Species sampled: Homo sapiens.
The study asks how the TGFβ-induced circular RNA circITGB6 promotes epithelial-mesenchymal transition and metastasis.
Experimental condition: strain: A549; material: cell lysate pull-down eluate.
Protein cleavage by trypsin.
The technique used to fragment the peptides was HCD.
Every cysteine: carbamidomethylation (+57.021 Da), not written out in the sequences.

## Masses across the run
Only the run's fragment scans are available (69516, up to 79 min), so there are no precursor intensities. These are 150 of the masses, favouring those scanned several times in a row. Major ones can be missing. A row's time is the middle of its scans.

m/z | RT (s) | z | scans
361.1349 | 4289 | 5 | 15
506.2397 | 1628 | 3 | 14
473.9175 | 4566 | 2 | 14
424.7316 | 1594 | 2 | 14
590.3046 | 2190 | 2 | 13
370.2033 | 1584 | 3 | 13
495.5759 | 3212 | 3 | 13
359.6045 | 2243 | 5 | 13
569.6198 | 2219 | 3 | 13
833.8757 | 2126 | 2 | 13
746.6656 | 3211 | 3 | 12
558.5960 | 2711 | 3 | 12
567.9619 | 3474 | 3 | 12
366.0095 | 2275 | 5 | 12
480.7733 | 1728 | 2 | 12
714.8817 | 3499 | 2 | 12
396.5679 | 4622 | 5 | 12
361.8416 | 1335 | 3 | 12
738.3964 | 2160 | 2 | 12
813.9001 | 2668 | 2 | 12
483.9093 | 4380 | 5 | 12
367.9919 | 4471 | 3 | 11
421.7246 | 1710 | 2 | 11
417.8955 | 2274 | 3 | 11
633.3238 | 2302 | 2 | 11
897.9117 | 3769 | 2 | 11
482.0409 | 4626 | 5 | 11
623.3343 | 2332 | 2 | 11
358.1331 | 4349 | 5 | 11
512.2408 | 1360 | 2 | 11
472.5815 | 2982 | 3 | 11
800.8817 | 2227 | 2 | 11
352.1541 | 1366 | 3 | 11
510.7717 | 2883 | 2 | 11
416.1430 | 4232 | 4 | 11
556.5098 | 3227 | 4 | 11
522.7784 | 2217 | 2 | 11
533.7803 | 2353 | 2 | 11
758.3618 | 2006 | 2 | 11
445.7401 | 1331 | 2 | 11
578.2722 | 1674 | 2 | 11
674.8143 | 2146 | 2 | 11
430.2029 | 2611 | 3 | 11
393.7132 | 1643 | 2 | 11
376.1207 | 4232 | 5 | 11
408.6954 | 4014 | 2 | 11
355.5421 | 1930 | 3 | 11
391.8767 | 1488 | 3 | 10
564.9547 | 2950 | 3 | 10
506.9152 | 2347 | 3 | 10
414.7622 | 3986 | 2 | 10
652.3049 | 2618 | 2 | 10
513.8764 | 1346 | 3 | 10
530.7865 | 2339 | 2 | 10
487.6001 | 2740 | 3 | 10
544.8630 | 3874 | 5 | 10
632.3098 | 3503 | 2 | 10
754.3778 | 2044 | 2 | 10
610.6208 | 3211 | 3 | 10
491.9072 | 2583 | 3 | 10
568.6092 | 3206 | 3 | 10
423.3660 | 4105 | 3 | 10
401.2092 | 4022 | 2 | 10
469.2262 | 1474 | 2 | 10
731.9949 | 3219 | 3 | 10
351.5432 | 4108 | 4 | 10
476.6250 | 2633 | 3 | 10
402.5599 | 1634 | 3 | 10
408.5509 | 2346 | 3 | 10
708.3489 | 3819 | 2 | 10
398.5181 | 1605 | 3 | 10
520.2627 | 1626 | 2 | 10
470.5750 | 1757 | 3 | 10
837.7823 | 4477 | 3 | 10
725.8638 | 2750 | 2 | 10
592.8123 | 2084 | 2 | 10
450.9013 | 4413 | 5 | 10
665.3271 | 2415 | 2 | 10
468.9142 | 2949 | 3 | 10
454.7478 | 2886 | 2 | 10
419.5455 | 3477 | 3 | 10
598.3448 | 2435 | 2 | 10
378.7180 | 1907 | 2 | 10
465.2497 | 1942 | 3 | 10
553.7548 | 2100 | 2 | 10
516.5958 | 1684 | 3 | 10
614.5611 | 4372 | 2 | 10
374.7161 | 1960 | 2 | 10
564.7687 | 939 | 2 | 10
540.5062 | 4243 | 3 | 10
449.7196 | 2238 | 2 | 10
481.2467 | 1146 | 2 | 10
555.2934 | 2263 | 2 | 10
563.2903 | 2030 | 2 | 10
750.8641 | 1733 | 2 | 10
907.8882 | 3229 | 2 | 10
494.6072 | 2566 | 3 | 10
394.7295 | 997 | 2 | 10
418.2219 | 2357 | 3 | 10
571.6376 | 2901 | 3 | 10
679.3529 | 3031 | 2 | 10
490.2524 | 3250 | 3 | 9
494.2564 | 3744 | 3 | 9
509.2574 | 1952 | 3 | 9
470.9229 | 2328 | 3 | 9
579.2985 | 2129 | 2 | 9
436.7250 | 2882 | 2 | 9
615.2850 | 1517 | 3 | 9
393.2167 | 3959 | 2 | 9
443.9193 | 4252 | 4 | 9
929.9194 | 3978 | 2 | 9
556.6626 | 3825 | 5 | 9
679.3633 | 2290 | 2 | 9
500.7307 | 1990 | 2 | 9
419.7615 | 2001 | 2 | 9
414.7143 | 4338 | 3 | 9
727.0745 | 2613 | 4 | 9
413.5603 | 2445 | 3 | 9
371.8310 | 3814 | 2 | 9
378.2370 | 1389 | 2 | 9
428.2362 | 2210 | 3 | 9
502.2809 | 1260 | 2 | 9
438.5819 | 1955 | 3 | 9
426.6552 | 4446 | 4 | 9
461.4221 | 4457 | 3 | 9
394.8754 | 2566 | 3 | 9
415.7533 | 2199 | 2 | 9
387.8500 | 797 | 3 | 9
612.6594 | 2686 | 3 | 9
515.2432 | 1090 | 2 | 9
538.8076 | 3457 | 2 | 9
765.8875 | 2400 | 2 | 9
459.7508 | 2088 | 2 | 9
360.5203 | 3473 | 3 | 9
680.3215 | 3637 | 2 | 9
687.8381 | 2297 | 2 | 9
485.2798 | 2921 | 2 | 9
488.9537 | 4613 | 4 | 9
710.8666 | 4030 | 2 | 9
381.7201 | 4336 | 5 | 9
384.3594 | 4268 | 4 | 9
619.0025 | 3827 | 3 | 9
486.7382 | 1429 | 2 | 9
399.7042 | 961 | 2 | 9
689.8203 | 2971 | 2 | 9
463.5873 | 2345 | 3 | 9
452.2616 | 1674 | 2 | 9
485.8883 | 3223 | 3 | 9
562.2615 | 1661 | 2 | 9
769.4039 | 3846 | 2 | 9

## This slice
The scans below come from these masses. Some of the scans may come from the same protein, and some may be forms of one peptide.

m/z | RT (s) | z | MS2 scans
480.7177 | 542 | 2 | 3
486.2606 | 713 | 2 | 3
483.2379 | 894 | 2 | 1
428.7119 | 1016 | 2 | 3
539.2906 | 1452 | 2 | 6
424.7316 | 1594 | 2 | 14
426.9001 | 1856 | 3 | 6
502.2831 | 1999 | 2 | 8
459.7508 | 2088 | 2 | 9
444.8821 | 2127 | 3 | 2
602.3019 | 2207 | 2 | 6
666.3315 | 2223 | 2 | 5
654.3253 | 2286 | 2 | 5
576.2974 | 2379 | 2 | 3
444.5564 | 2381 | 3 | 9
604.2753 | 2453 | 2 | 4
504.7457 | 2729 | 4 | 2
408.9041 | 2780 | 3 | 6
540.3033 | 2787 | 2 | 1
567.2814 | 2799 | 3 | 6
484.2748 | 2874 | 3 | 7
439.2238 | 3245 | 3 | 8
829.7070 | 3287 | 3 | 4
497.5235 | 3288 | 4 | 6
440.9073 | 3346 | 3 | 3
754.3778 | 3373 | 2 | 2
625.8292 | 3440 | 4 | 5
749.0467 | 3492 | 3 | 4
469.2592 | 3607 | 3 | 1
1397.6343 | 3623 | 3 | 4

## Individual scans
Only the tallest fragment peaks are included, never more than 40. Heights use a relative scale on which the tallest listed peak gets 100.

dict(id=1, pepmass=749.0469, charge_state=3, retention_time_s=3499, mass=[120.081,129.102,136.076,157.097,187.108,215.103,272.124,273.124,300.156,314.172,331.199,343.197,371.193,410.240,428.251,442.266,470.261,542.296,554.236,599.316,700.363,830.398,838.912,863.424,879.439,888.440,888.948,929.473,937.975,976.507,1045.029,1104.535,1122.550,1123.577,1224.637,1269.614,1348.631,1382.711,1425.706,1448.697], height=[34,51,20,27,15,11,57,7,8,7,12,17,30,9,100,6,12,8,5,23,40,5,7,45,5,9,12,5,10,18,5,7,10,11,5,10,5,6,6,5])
Best hit: GVDVVVGGHSNTFLYTGNPPSK, almost certain, 99%
Fragment annotation: 120.081 = imm F; 129.102 = a2; 136.076 = imm Y; 157.097 = b2; 187.108 = internal VD-CO; 215.103 = internal VD; 272.124 = b3; 300.156 = y6^2+; 314.172 = y3-NH3; 331.199 = y3; 343.197 = a4; 371.193 = b4; 410.240 = y4-H2O; 428.251 = y4; 442.266 = a5; 470.261 = b5; 542.296 = y5; 599.316 = y6; 700.363 = y7; 830.398 = y16-NH3^2+; 838.912 = y16^2+; 863.424 = y8; 879.439 = y17-H2O^2+; 888.440 = y17^2+; 888.948 = y17^2+ isotope; 929.473 = y18-NH3^2+; 937.975 = y18^2+; 976.507 = y9; 1045.029 = y20^2+; 1104.535 = b12-H2O; 1122.550 = b12; 1123.577 = y10; 1224.637 = y11; 1269.614 = b13; 1382.711 = b14; 1425.706 = y13

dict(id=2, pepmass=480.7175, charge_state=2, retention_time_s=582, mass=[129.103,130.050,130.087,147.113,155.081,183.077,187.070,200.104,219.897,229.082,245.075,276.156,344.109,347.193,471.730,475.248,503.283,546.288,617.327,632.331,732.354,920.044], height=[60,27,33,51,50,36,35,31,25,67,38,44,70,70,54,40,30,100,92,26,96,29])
Best hit: (+42.01)-GEDAAQAEK, almost certain, 99%
Fragment annotation: 129.103 = y1-H2O; 130.087 = y1-NH3; 147.113 = y1; 187.070 = internal DA; 200.104 = internal AQ; 229.082 = b2; 245.075 = internal ED; 276.156 = y2; 344.109 = b3; 347.193 = y3; 475.248 = y4; 546.288 = y5; 617.327 = y6; 732.354 = y7

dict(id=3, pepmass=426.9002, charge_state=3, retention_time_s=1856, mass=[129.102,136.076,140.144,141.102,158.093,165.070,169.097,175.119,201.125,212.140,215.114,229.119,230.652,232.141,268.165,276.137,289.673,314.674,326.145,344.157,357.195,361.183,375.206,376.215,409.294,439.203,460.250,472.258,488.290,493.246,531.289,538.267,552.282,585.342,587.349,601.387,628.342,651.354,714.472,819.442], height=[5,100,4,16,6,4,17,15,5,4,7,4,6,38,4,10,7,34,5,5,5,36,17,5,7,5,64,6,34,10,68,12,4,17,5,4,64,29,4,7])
Best hit: M(+15.99)KVIYPAVEGR, almost certain, 99%
Fragment annotation: 136.076 = imm Y; 141.102 = internal PA-CO; 158.093 = y1-NH3; 169.097 = internal PA; 175.119 = y1; 201.125 = internal VE-CO; 212.140 = b2-CH4SO; 215.114 = y2-NH3; 229.119 = internal VE; 232.141 = y2; 268.165 = internal PAV; 276.137 = b2; 314.674 = y6^2+; 344.157 = y3-NH3; 357.195 = b3-H2O; 361.183 = y3; 375.206 = b3; 460.250 = y4; 488.290 = b4; 531.289 = y5; 628.342 = y6; 651.354 = b5; 819.442 = b7

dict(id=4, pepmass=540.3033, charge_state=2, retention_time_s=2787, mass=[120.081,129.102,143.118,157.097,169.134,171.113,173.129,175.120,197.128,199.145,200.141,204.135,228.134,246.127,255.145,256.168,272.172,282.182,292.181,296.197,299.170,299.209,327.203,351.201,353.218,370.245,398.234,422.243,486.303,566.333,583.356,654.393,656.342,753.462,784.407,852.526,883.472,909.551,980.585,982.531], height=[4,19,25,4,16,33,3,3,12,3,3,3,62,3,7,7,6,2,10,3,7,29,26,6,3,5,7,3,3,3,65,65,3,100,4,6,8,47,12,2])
Best hit: PVVQAYAFGK, highly likely, 85%
Fragment annotation: 120.081 = imm F; 129.102 = y1-H2O; 169.134 = a2; 197.128 = b2; 204.135 = y2; 296.197 = b3; 351.201 = y3; 422.243 = y4; 656.342 = y6; 784.407 = y7; 883.472 = y8; 982.531 = y9

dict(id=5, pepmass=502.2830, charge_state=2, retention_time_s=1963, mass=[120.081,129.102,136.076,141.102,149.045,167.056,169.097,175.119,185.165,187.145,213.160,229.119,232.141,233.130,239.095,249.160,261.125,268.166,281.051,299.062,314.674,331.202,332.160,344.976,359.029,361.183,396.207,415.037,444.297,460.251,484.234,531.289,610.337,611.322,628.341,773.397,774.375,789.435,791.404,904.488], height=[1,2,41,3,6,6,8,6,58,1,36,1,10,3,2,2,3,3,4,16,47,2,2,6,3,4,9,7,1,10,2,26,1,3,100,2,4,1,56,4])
Compared with scan 3, this peptide measures about 275.13 Da lighter. Shared peaks include that scan's y1, y2, y3, y4, y5, y6 and y6^2+. Shifted by that mass: scan 3's b4 to 213.160 (b2 here).
Best hit: VIYPAVEGR, almost certain, 99%
Fragment annotation: 136.076 = imm Y; 141.102 = internal PA-CO; 169.097 = internal PA; 175.119 = y1; 185.165 = a2; 213.160 = b2; 229.119 = internal VE; 232.141 = y2; 233.130 = internal YP-CO; 261.125 = internal YP; 268.166 = internal PAV; 314.674 = y6^2+; 332.160 = internal YPA; 361.183 = y3; 396.207 = y7^2+; 460.251 = y4; 531.289 = y5; 610.337 = y6-H2O; 628.341 = y6; 773.397 = y7-H2O; 774.375 = y7-NH3; 791.404 = y7; 904.488 = y8

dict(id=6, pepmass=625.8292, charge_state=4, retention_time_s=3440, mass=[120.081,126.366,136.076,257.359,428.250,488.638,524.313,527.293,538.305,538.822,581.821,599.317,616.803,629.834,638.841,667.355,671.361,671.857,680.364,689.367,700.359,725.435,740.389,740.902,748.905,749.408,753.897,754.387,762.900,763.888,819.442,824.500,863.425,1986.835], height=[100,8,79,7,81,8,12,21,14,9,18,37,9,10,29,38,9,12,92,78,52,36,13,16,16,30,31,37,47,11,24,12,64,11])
Against scan 1, the neutral mass is about 255.17 Da heavier. Shared peaks include scan 1's y4, y6, y7 and y8. Shifted by that mass: scan 1's b3 to 527.293 (b5 here), b5 to 725.435 (b7 here).
Best hit: VRGVDVVVGGHSNTFLYTGNPPSK, almost certain, 99%
Fragment annotation: 120.081 = b2-NH3^2+; 136.076 = imm Y; 428.250 = y4; 527.293 = b5; 538.305 = b11^2+; 581.821 = b12^2+; 599.317 = y6; 629.834 = b13-H2O^2+; 638.841 = b13^2+; 680.364 = b14-H2O^2+; 689.367 = b14^2+; 700.359 = y7; 725.435 = b7; 753.897 = b15-H2O^2+; 754.387 = b15-NH3^2+; 762.900 = b15^2+; 819.442 = b16^2+; 824.500 = b8; 863.425 = y8

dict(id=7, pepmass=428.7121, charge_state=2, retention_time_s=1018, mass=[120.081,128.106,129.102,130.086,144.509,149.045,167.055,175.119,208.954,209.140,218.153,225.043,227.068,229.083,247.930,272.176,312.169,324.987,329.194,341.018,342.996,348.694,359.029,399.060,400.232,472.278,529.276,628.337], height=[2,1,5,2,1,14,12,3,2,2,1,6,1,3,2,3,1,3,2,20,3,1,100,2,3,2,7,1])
Best hit: (+42.01)-GEVEAPGR, highly likely, 90%
Fragment annotation: 175.119 = y1; 229.083 = b2; 312.169 = y3-NH3; 329.194 = y3; 400.232 = y4; 529.276 = y5; 628.337 = y6

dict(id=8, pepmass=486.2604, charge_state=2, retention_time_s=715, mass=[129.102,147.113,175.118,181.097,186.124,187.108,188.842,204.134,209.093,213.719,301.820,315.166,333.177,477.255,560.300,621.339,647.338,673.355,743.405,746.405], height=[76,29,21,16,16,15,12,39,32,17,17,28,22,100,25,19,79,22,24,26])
Best hit: QPVSGAVEGK, highly likely, 95%
Fragment annotation: 129.102 = y1-H2O; 147.113 = y1; 186.124 = y2-H2O; 187.108 = y2-NH3; 204.134 = y2; 209.093 = b2-NH3; 315.166 = y3-H2O; 333.177 = y3; 477.255 = precursor-H2O^2+; 560.300 = y6; 621.339 = b7-H2O; 647.338 = y7; 746.405 = y8

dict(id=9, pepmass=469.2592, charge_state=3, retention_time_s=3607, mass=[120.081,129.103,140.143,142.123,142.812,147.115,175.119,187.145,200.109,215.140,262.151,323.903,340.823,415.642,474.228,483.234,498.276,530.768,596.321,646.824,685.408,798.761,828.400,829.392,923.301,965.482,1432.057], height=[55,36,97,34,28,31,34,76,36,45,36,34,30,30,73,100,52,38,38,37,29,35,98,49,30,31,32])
Best hit: LTILHTNDVHSR, almost certain, 99%
Fragment annotation: 175.119 = y1; 187.145 = a2; 200.109 = y3^2+; 215.140 = b2; 262.151 = y2; 474.228 = y8-H2O^2+; 483.234 = y8^2+; 498.276 = y4; 530.768 = y9-H2O^2+; 596.321 = y10^2+; 828.400 = y7

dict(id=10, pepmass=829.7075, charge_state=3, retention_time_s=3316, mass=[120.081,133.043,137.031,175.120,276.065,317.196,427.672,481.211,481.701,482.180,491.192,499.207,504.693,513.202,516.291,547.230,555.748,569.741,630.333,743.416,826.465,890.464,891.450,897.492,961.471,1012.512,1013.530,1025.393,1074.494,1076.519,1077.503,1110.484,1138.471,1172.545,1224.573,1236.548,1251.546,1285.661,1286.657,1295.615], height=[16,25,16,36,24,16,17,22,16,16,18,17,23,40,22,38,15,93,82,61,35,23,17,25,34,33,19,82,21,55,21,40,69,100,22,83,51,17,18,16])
Best hit: FRECNM(+15.99)GNLICDAM(+15.99)INNNLR, almost certain, 99%
Fragment annotation: 120.081 = imm F; 133.043 = imm C(cam); 175.120 = y1; 276.065 = internal CD; 427.672 = b6^2+; 504.693 = b8-NH3^2+; 513.202 = b8^2+; 516.291 = y4; 569.741 = b9^2+; 630.333 = y5; 743.416 = y6; 890.464 = y7; 897.492 = y8-CH4SO; 1012.512 = y9-CH4SO; 1025.393 = b8; 1076.519 = y9; 1110.484 = a9; 1138.471 = b9; 1172.545 = y10-CH4SO; 1236.548 = y10; 1251.546 = b10

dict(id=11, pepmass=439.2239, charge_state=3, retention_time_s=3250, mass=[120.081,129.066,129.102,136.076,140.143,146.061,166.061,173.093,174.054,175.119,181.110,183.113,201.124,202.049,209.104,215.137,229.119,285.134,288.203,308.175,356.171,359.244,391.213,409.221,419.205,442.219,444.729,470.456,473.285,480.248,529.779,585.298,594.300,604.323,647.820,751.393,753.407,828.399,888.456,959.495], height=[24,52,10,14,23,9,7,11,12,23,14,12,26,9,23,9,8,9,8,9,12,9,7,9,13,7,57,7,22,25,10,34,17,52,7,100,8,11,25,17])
Best hit: GAEVAHFMNALR, almost certain, 99%
Fragment annotation: 120.081 = imm F; 129.066 = b2; 175.119 = y1; 181.110 = internal AH-CO; 201.124 = internal EV-CO; 209.104 = internal AH; 229.119 = internal EV; 285.134 = internal HF; 288.203 = y2; 356.171 = internal AHF; 359.244 = y3; 444.729 = y7^2+; 473.285 = y4; 480.248 = y8^2+; 529.779 = y9^2+; 585.298 = y10-H2O^2+; 594.300 = y10^2+; 604.323 = y5; 751.393 = y6; 888.456 = y7; 959.495 = y8

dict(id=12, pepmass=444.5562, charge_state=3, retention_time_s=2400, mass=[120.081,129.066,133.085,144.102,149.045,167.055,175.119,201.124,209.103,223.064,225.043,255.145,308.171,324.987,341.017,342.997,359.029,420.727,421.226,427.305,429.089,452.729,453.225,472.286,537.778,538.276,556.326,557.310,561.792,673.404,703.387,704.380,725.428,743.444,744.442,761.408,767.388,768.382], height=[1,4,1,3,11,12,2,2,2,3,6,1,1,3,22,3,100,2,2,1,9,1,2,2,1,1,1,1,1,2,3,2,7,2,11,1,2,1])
Against scan 11, this peptide measures about 16.00 Da heavier. Recurring here: that scan's b2 and y1. Moved by the same mass, divided by the ion's charge: that scan's y6 to 767.388, y7^2+ to 452.729, y9^2+ to 537.778.
Best hit: GAEVAHFM(+15.99)NALR, highly likely, 90%
Fragment annotation: 120.081 = imm F; 129.066 = b2; 175.119 = y1; 420.727 = y7-CH4SO^2+; 452.729 = y7^2+; 537.778 = y9^2+; 538.276 = y9^2+ isotope; 703.387 = y6-CH4SO; 767.388 = y6

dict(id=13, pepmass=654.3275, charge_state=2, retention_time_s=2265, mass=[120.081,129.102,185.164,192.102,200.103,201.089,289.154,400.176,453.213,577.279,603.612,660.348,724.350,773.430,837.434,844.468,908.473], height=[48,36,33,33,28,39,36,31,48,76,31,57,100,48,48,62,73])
Best hit: EAAQAIFPSM(+15.99)AR, highly likely, 90%
Fragment annotation: 120.081 = imm F; 200.103 = internal AQ; 201.089 = b2; 453.213 = b5-H2O; 577.279 = y5; 660.348 = y6-CH4SO; 724.350 = y6; 837.434 = y7; 844.468 = y8-CH4SO; 908.473 = y8

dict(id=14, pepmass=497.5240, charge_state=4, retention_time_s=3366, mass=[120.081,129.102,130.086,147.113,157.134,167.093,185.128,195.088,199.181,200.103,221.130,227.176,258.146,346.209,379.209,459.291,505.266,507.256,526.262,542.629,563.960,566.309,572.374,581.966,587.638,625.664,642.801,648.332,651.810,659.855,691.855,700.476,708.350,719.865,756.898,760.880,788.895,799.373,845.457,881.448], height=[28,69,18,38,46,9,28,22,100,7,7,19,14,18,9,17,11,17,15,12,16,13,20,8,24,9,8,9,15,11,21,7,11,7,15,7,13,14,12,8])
Best hit: IIALGHSGFEM(+15.99)DKLIAQK, almost certain, 99%
Fragment annotation: 120.081 = imm F; 129.102 = y1-H2O; 130.086 = y1-NH3; 147.113 = y1; 157.134 = internal IA-CO; 167.093 = internal GH-CO; 185.128 = internal IA; 195.088 = internal GH; 199.181 = a2; 200.103 = internal AQ; 227.176 = b2; 258.146 = y2-NH3; 346.209 = y3; 379.209 = internal ALGH; 459.291 = y4; 507.256 = y13^3+; 526.262 = y14^3+; 563.960 = y15^3+; 572.374 = y5; 587.638 = y16^3+; 648.332 = y11^2+; 659.855 = y12-CH4SO^2+; 691.855 = y12^2+; 700.476 = y6; 708.350 = b13^2+; 756.898 = y14-CH4SO^2+; 788.895 = y14^2+

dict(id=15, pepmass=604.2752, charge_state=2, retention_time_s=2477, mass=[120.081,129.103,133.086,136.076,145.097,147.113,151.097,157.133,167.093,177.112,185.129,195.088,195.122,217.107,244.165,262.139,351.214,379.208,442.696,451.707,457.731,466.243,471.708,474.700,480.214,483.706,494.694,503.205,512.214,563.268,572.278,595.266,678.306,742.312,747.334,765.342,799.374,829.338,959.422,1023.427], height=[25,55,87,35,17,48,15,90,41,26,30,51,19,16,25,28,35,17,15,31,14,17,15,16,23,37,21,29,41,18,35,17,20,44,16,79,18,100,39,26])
Best hit: ALGHSGFEM(+15.99)DK, almost certain, 99%
Fragment annotation: 120.081 = imm F; 129.103 = y1-H2O; 147.113 = y1; 157.133 = a2; 167.093 = internal GH-CO; 185.129 = b2; 195.088 = internal GH; 262.139 = y2; 351.214 = a4; 379.208 = b4; 451.707 = y8-CH4SO^2+; 466.243 = b5; 474.700 = y8-H2O^2+; 480.214 = y9-CH4SO^2+; 483.706 = y8^2+; 503.205 = y9-H2O^2+; 512.214 = y9^2+; 572.278 = precursor-CH4SO^2+; 595.266 = precursor-H2O^2+; 678.306 = y6-CH4SO; 742.312 = y6; 765.342 = y7-CH4SO; 799.374 = b8; 829.338 = y7; 959.422 = y9-CH4SO; 1023.427 = y9

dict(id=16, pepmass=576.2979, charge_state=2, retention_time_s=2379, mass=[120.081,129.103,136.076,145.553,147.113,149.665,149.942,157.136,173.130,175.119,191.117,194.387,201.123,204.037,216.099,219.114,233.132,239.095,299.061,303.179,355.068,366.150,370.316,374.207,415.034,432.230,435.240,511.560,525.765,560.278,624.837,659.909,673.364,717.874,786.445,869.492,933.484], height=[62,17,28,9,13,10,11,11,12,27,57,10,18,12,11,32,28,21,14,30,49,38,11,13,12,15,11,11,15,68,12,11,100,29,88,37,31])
Best hit: AFM(+15.99)IIQEQR, almost certain, 99%
Fragment annotation: 120.081 = imm F; 175.119 = y1; 191.117 = a2; 219.114 = b2; 303.179 = y2; 366.150 = b3; 560.278 = y4; 673.364 = y5; 786.445 = y6; 933.484 = y7

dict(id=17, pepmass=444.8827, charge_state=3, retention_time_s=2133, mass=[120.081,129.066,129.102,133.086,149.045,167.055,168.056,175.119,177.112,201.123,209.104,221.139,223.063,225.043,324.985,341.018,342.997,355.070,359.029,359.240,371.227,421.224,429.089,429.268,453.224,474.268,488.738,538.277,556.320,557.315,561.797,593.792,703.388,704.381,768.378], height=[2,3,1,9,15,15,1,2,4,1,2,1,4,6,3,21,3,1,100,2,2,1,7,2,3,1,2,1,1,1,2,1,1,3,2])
Compared with scan 12, this peptide measures about 0.98 Da heavier. Shared peaks include scan 12's b2 and y1. Moved by the same mass, divided by the ion's charge: scan 12's y6 to 768.378, y7^2+ to 453.224, y9^2+ to 538.277.
Best hit: GAEVAHFM(+15.99)N(+0.98)ALR, highly likely, 90%
Fragment annotation: 120.081 = imm F; 129.066 = b2; 175.119 = y1; 359.240 = y3; 453.224 = y7^2+; 474.268 = y4; 488.738 = y8^2+; 538.277 = y9^2+; 593.792 = y10-H2O^2+; 768.378 = y6

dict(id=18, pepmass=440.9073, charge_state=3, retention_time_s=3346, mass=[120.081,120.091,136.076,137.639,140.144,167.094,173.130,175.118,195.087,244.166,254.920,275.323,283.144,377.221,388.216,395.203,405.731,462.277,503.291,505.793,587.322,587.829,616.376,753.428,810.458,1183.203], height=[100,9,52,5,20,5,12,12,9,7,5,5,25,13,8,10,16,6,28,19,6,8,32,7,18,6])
Best hit: FYSLGHLSIQR, almost certain, 99%
Fragment annotation: 120.081 = imm F; 136.076 = imm Y; 167.094 = internal GH-CO; 175.118 = y1; 195.087 = internal GH; 283.144 = a2; 377.221 = y6^2+; 395.203 = internal SLGH; 405.731 = y7^2+; 462.277 = y8^2+; 503.291 = y4; 505.793 = y9^2+; 587.322 = y10^2+; 616.376 = y5; 753.428 = y6; 810.458 = y7

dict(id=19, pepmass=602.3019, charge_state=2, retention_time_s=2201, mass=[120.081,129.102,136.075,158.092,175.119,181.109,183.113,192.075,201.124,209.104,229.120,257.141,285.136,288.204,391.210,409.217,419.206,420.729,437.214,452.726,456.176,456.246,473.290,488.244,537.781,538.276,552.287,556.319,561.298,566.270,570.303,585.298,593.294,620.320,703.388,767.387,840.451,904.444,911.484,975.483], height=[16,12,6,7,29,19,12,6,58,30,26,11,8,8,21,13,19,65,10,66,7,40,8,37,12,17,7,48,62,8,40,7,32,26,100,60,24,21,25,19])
Relative to scan 12, this peptide measures about 128.06 Da lighter. Shared peaks include scan 12's y1, y6, y7^2+ and y9^2+.
Best hit: EVAHFM(+15.99)NALR, almost certain, 99%
Fragment annotation: 120.081 = imm F; 158.092 = y1-NH3; 175.119 = y1; 181.109 = internal AH-CO; 201.124 = a2; 209.104 = internal AH; 229.120 = b2; 257.141 = internal HF-CO; 285.136 = internal HF; 288.204 = y2; 409.217 = a4; 419.206 = b4-H2O; 420.729 = y7-CH4SO^2+; 437.214 = b4; 452.726 = y7^2+; 456.246 = y8-CH4SO^2+; 473.290 = y4; 488.244 = y8^2+; 537.781 = y9^2+; 556.319 = y5-CH4SO; 566.270 = b5-H2O; 570.303 = precursor-CH4SO^2+; 593.294 = precursor-H2O^2+; 620.320 = y5; 703.388 = y6-CH4SO; 767.387 = y6; 840.451 = y7-CH4SO; 904.444 = y7; 911.484 = y8-CH4SO; 975.483 = y8

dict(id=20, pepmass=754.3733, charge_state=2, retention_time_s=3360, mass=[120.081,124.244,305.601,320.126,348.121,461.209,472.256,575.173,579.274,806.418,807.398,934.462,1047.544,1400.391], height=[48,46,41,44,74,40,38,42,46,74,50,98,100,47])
Best hit: MESLTDPSKLDSGK, about even, 60%
Fragment annotation: 320.126 = a3; 348.121 = b3; 461.209 = b4; 1047.544 = y10

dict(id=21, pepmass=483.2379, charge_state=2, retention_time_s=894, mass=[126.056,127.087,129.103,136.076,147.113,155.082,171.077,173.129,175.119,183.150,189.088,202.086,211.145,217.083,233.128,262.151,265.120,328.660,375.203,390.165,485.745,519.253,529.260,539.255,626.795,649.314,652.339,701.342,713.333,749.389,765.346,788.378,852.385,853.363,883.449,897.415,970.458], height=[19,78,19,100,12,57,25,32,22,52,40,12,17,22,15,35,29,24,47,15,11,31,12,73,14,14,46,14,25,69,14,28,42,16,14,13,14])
Best hit: SEPIYNSR, highly likely, 85%
Fragment annotation: 136.076 = imm Y; 175.119 = y1; 183.150 = internal PI-CO; 189.088 = a2; 211.145 = internal PI; 217.083 = b2; 262.151 = y2; 375.203 = y6^2+; 539.255 = y4; 652.339 = y5; 749.389 = y6

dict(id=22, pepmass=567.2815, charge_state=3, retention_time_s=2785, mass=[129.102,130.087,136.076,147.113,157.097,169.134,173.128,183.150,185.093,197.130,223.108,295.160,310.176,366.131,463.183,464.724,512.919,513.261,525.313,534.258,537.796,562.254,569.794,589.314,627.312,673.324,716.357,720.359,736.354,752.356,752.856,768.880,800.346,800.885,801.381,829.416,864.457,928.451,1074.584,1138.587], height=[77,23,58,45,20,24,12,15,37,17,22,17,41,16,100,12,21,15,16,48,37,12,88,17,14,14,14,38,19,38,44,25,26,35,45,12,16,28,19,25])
Best hit: VPSYDPLKM(+15.99)DEVYK, almost certain, 99%
Fragment annotation: 129.102 = y1-H2O; 130.087 = y1-NH3; 136.076 = imm Y; 147.113 = y1; 157.097 = internal PS-CO; 169.134 = a2; 185.093 = internal PS; 197.130 = b2; 310.176 = y2; 366.131 = internal SYD; 463.183 = internal PSYD; 464.724 = y7^2+; 534.258 = a5; 537.796 = y9-CH4SO^2+; 562.254 = b5; 569.794 = y9^2+; 627.312 = y10^2+; 673.324 = internal PSYDPL; 720.359 = y12-CH4SO^2+; 736.354 = y6-CH4SO; 752.356 = y12^2+; 752.856 = y12^2+ isotope; 768.880 = y13-CH4SO^2+; 800.346 = y6; 800.885 = y13^2+; 801.381 = y13^2+ isotope; 928.451 = y7; 1074.584 = y9-CH4SO; 1138.587 = y9

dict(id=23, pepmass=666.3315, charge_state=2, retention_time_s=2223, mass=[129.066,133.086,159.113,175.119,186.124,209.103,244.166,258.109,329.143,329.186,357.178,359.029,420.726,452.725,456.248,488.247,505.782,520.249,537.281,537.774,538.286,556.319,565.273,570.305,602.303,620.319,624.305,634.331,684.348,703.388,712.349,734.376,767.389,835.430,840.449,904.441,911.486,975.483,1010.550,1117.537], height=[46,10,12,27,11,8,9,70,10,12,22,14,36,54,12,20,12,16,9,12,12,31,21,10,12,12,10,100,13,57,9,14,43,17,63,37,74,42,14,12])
The same neutral mass as scan 12, at another charge, but 3 min earlier. Recurring here: scan 12's b2, y1, y6 and y7^2+.
Best hit: GAEVAHFM(+15.99)NALR, almost certain, 99%
Fragment annotation: 129.066 = b2; 175.119 = y1; 209.103 = internal AH; 258.109 = b3; 357.178 = b4; 420.726 = y7-CH4SO^2+; 452.725 = y7^2+; 456.248 = y8-CH4SO^2+; 488.247 = y8^2+; 537.281 = a6; 556.319 = y5-CH4SO; 565.273 = b6; 570.305 = y10-CH4SO^2+; 602.303 = y10^2+; 620.319 = y5; 634.331 = precursor-CH4SO^2+; 684.348 = a7; 703.388 = y6-CH4SO; 712.349 = b7; 767.389 = y6; 840.449 = y7-CH4SO; 904.441 = y7; 911.486 = y8-CH4SO; 975.483 = y8; 1010.550 = y9-CH4SO

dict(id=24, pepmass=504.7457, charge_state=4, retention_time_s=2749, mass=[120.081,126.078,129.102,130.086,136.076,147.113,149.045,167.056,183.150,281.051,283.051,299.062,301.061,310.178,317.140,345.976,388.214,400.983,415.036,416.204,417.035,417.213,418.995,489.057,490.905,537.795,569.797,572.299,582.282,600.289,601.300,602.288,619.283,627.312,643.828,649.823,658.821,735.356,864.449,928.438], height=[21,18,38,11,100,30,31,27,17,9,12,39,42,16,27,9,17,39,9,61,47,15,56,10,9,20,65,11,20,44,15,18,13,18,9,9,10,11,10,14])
Compared with scan 22, this peptide measures about 316.13 Da heavier. The peaks in common include scan 22's y1, y2, y7, y9^2+ and y10^2+.
Best hit: CRVPSYDPLKM(+15.99)DEVYK, almost certain, 99%
Fragment annotation: 129.102 = y1-H2O; 130.086 = y1-NH3; 136.076 = imm Y; 147.113 = y1; 310.178 = y2; 317.140 = b2; 388.214 = a3; 416.204 = b3; 537.795 = y9-CH4SO^2+; 569.797 = y9^2+; 572.299 = a5; 582.282 = b5-H2O; 600.289 = b5; 601.300 = internal PLKM(+15.99)D; 627.312 = y10^2+; 864.449 = y7-CH4SO; 928.438 = y7

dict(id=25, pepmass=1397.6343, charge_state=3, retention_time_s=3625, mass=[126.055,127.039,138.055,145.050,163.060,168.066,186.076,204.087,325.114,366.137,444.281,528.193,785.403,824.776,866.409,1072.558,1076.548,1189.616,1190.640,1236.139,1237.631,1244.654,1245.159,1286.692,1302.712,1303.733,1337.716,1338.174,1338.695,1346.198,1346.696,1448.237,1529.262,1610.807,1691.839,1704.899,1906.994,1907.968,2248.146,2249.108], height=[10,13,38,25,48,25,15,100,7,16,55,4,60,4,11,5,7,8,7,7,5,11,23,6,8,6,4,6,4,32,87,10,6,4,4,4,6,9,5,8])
Best hit: GNVISSHGNPILLN(+1702.58)SSIPEDPSIK, highly likely, 90%
Fragment annotation: 138.055 = ox HexNAc fragment; 168.066 = ox HexNAc-2H2O; 186.076 = ox HexNAc-H2O; 204.087 = ox HexNAc; 366.137 = ox HexHexNAc; 444.281 = y4; 528.193 = ox Hex2HexNAc; 785.403 = y7; 866.409 = b9; 1072.558 = y10; 1076.548 = b11; 1244.654 = Y0^2+; 1245.159 = Y0^2+ isotope; 1302.712 = b13; 1346.198 = Y1^2+; 1346.696 = Y1^2+ isotope

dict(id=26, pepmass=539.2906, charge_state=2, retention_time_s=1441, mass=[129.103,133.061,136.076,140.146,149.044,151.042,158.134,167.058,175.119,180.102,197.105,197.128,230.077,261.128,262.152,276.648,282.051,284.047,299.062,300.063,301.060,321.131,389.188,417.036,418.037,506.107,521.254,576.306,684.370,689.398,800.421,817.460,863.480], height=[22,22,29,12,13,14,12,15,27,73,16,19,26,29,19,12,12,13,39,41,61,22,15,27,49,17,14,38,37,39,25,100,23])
Best hit: LM(+15.99)QLTNVSR, almost certain, 99%
Fragment annotation: 175.119 = y1; 197.128 = b2-CH4SO; 261.128 = b2; 262.152 = y2; 389.188 = b3; 689.398 = y6; 817.460 = y7

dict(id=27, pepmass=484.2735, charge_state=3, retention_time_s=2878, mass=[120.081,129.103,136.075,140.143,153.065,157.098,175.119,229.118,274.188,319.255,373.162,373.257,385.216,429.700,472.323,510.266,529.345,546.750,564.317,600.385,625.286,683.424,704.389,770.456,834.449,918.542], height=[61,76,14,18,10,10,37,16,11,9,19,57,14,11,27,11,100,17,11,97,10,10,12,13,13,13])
Best hit: LKEVFSM(+15.99)AGVVVR, almost certain, 98%
Fragment annotation: 120.081 = imm F; 129.103 = internal GV-CO; 157.098 = internal GV; 175.119 = y1; 229.118 = internal EV; 274.188 = y2; 373.257 = y3; 472.323 = y4; 529.345 = y5; 600.385 = y6; 683.424 = y7-CH4SO; 704.389 = b6; 770.456 = y8-CH4SO; 834.449 = y8

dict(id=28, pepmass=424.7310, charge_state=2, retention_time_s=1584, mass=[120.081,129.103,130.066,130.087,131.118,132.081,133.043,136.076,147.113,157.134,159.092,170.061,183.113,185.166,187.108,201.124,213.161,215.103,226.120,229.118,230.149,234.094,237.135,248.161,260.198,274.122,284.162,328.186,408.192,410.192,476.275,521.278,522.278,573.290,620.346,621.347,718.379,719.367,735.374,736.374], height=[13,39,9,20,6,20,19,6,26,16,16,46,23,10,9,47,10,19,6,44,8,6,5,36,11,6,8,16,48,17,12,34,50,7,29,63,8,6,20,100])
Best hit: LDVLCTK, almost certain, 99%
Fragment annotation: 129.103 = y1-H2O; 130.087 = y1-NH3; 133.043 = imm C(cam); 147.113 = y1; 201.124 = a2; 229.118 = b2; 230.149 = y2-H2O; 248.161 = y2; 328.186 = b3; 408.192 = y3; 521.278 = y4; 620.346 = y5; 735.374 = y6

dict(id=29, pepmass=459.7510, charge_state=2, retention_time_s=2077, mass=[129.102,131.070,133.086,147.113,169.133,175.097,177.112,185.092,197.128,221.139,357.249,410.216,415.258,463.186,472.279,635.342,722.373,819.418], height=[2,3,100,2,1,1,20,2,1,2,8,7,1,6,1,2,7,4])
Against scan 22, the neutral mass is about 781.34 Da lighter. The peaks in common include that scan's b2 and y1. Shifted by that mass, divided by the ion's charge: that scan's y9 to 357.249 (y3 here), y13^2+ to 410.216 (y7^2+ here).
Best hit: VPSYDPLK, almost certain, 99%
Fragment annotation: 129.102 = y1-H2O; 147.113 = y1; 169.133 = a2; 197.128 = b2; 357.249 = y3; 410.216 = y7^2+; 472.279 = y4; 635.342 = y5; 722.373 = y6; 819.418 = y7

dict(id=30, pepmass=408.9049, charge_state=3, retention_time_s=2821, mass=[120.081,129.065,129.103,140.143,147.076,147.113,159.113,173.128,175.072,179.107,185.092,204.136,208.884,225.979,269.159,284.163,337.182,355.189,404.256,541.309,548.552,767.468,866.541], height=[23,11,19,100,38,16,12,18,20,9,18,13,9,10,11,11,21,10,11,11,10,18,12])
Best hit: SSPSVLIHSLGK, almost certain, 99%
Fragment annotation: 129.103 = y1-H2O; 147.076 = a2; 147.113 = y1; 159.113 = y3^2+; 175.072 = b2; 204.136 = y2; 284.163 = internal PSV; 404.256 = y4; 541.309 = y5; 767.468 = y7; 866.541 = y8

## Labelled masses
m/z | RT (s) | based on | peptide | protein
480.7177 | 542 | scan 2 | (+42.01)-GEDAAQAEK | CAVIN2
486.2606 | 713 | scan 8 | QPVSGAVEGK | CAVIN2
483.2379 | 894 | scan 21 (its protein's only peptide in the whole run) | SEPIYNSR | KPRP (or a close relative), a contaminant (rests on one peptide)
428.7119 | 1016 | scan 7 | (+42.01)-GEVEAPGR | PNKP
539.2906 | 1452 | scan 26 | LM(+15.99)QLTNVSR | RAI14
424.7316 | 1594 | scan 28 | LDVLCTK | NT5E
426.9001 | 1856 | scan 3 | M(+15.99)KVIYPAVEGR | NT5E
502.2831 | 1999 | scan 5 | VIYPAVEGR | NT5E
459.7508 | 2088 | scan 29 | VPSYDPLK | NT5E
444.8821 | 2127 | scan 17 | GAEVAHFM(+15.99)N(+0.98)ALR | NT5E
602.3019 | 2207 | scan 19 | EVAHFM(+15.99)NALR | NT5E
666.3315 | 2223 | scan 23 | GAEVAHFM(+15.99)NALR | NT5E
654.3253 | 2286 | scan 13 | EAAQAIFPSM(+15.99)AR | VANGL1
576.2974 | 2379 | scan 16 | AFM(+15.99)IIQEQR | CDCP1
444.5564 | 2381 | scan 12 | GAEVAHFM(+15.99)NALR | NT5E
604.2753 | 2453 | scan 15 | ALGHSGFEM(+15.99)DK | NT5E
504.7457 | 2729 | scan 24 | CRVPSYDPLKM(+15.99)DEVYK | NT5E
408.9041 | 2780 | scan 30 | SSPSVLIHSLGK | RAI14
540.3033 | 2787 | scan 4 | PVVQAYAFGK | NT5E
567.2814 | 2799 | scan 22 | VPSYDPLKM(+15.99)DEVYK | NT5E
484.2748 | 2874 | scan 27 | LKEVFSM(+15.99)AGVVVR | HNRNPM
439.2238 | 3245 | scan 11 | GAEVAHFMNALR | NT5E
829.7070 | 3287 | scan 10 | FRECNM(+15.99)GNLICDAM(+15.99)INNNLR | NT5E
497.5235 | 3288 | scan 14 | IIALGHSGFEM(+15.99)DKLIAQK | NT5E
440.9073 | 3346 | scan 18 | FYSLGHLSIQR | VANGL1
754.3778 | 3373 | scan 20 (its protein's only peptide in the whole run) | MESLTDPSKLDSGK (uncertain) | HSP90AA4P, if the peptide is right (rests on one peptide)
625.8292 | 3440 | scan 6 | VRGVDVVVGGHSNTFLYTGNPPSK | NT5E
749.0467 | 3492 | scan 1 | GVDVVVGGHSNTFLYTGNPPSK | NT5E
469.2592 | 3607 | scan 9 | LTILHTNDVHSR | NT5E
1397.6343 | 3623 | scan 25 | GNVISSHGNPILLN(+1702.58)SSIPEDPSIK | NT5E

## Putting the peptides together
- Scans 1, 3, 4, 5, 6, 9, 10, 11, 12, 14, 15, 17, 19, 22, 23, 24, 25, 28 and 29: 16 peptides of 5'-nucleotidase (NT5E, P21589). These scans cover residues 29-40, 98-109, 215-256, 276-285, 298-321, 355-374, 472-494 and 535-545 of its 574 residues.
- Scans 2 and 8: 2 peptides of Caveolae-associated protein 2 (CAVIN2, O95810). These scans cover residues 2-10 and 174-183 of its 425 residues.
- Scans 13 and 18: 2 peptides of Vang-like protein 1 (VANGL1, Q8TAA9). These scans cover residues 264-274 and 392-403 of its 524 residues.
- Scans 26 and 30: 2 peptides of Ankycorbin (RAI14, Q9P0K7). These scans cover residues 411-422 and 684-692 of its 980 residues.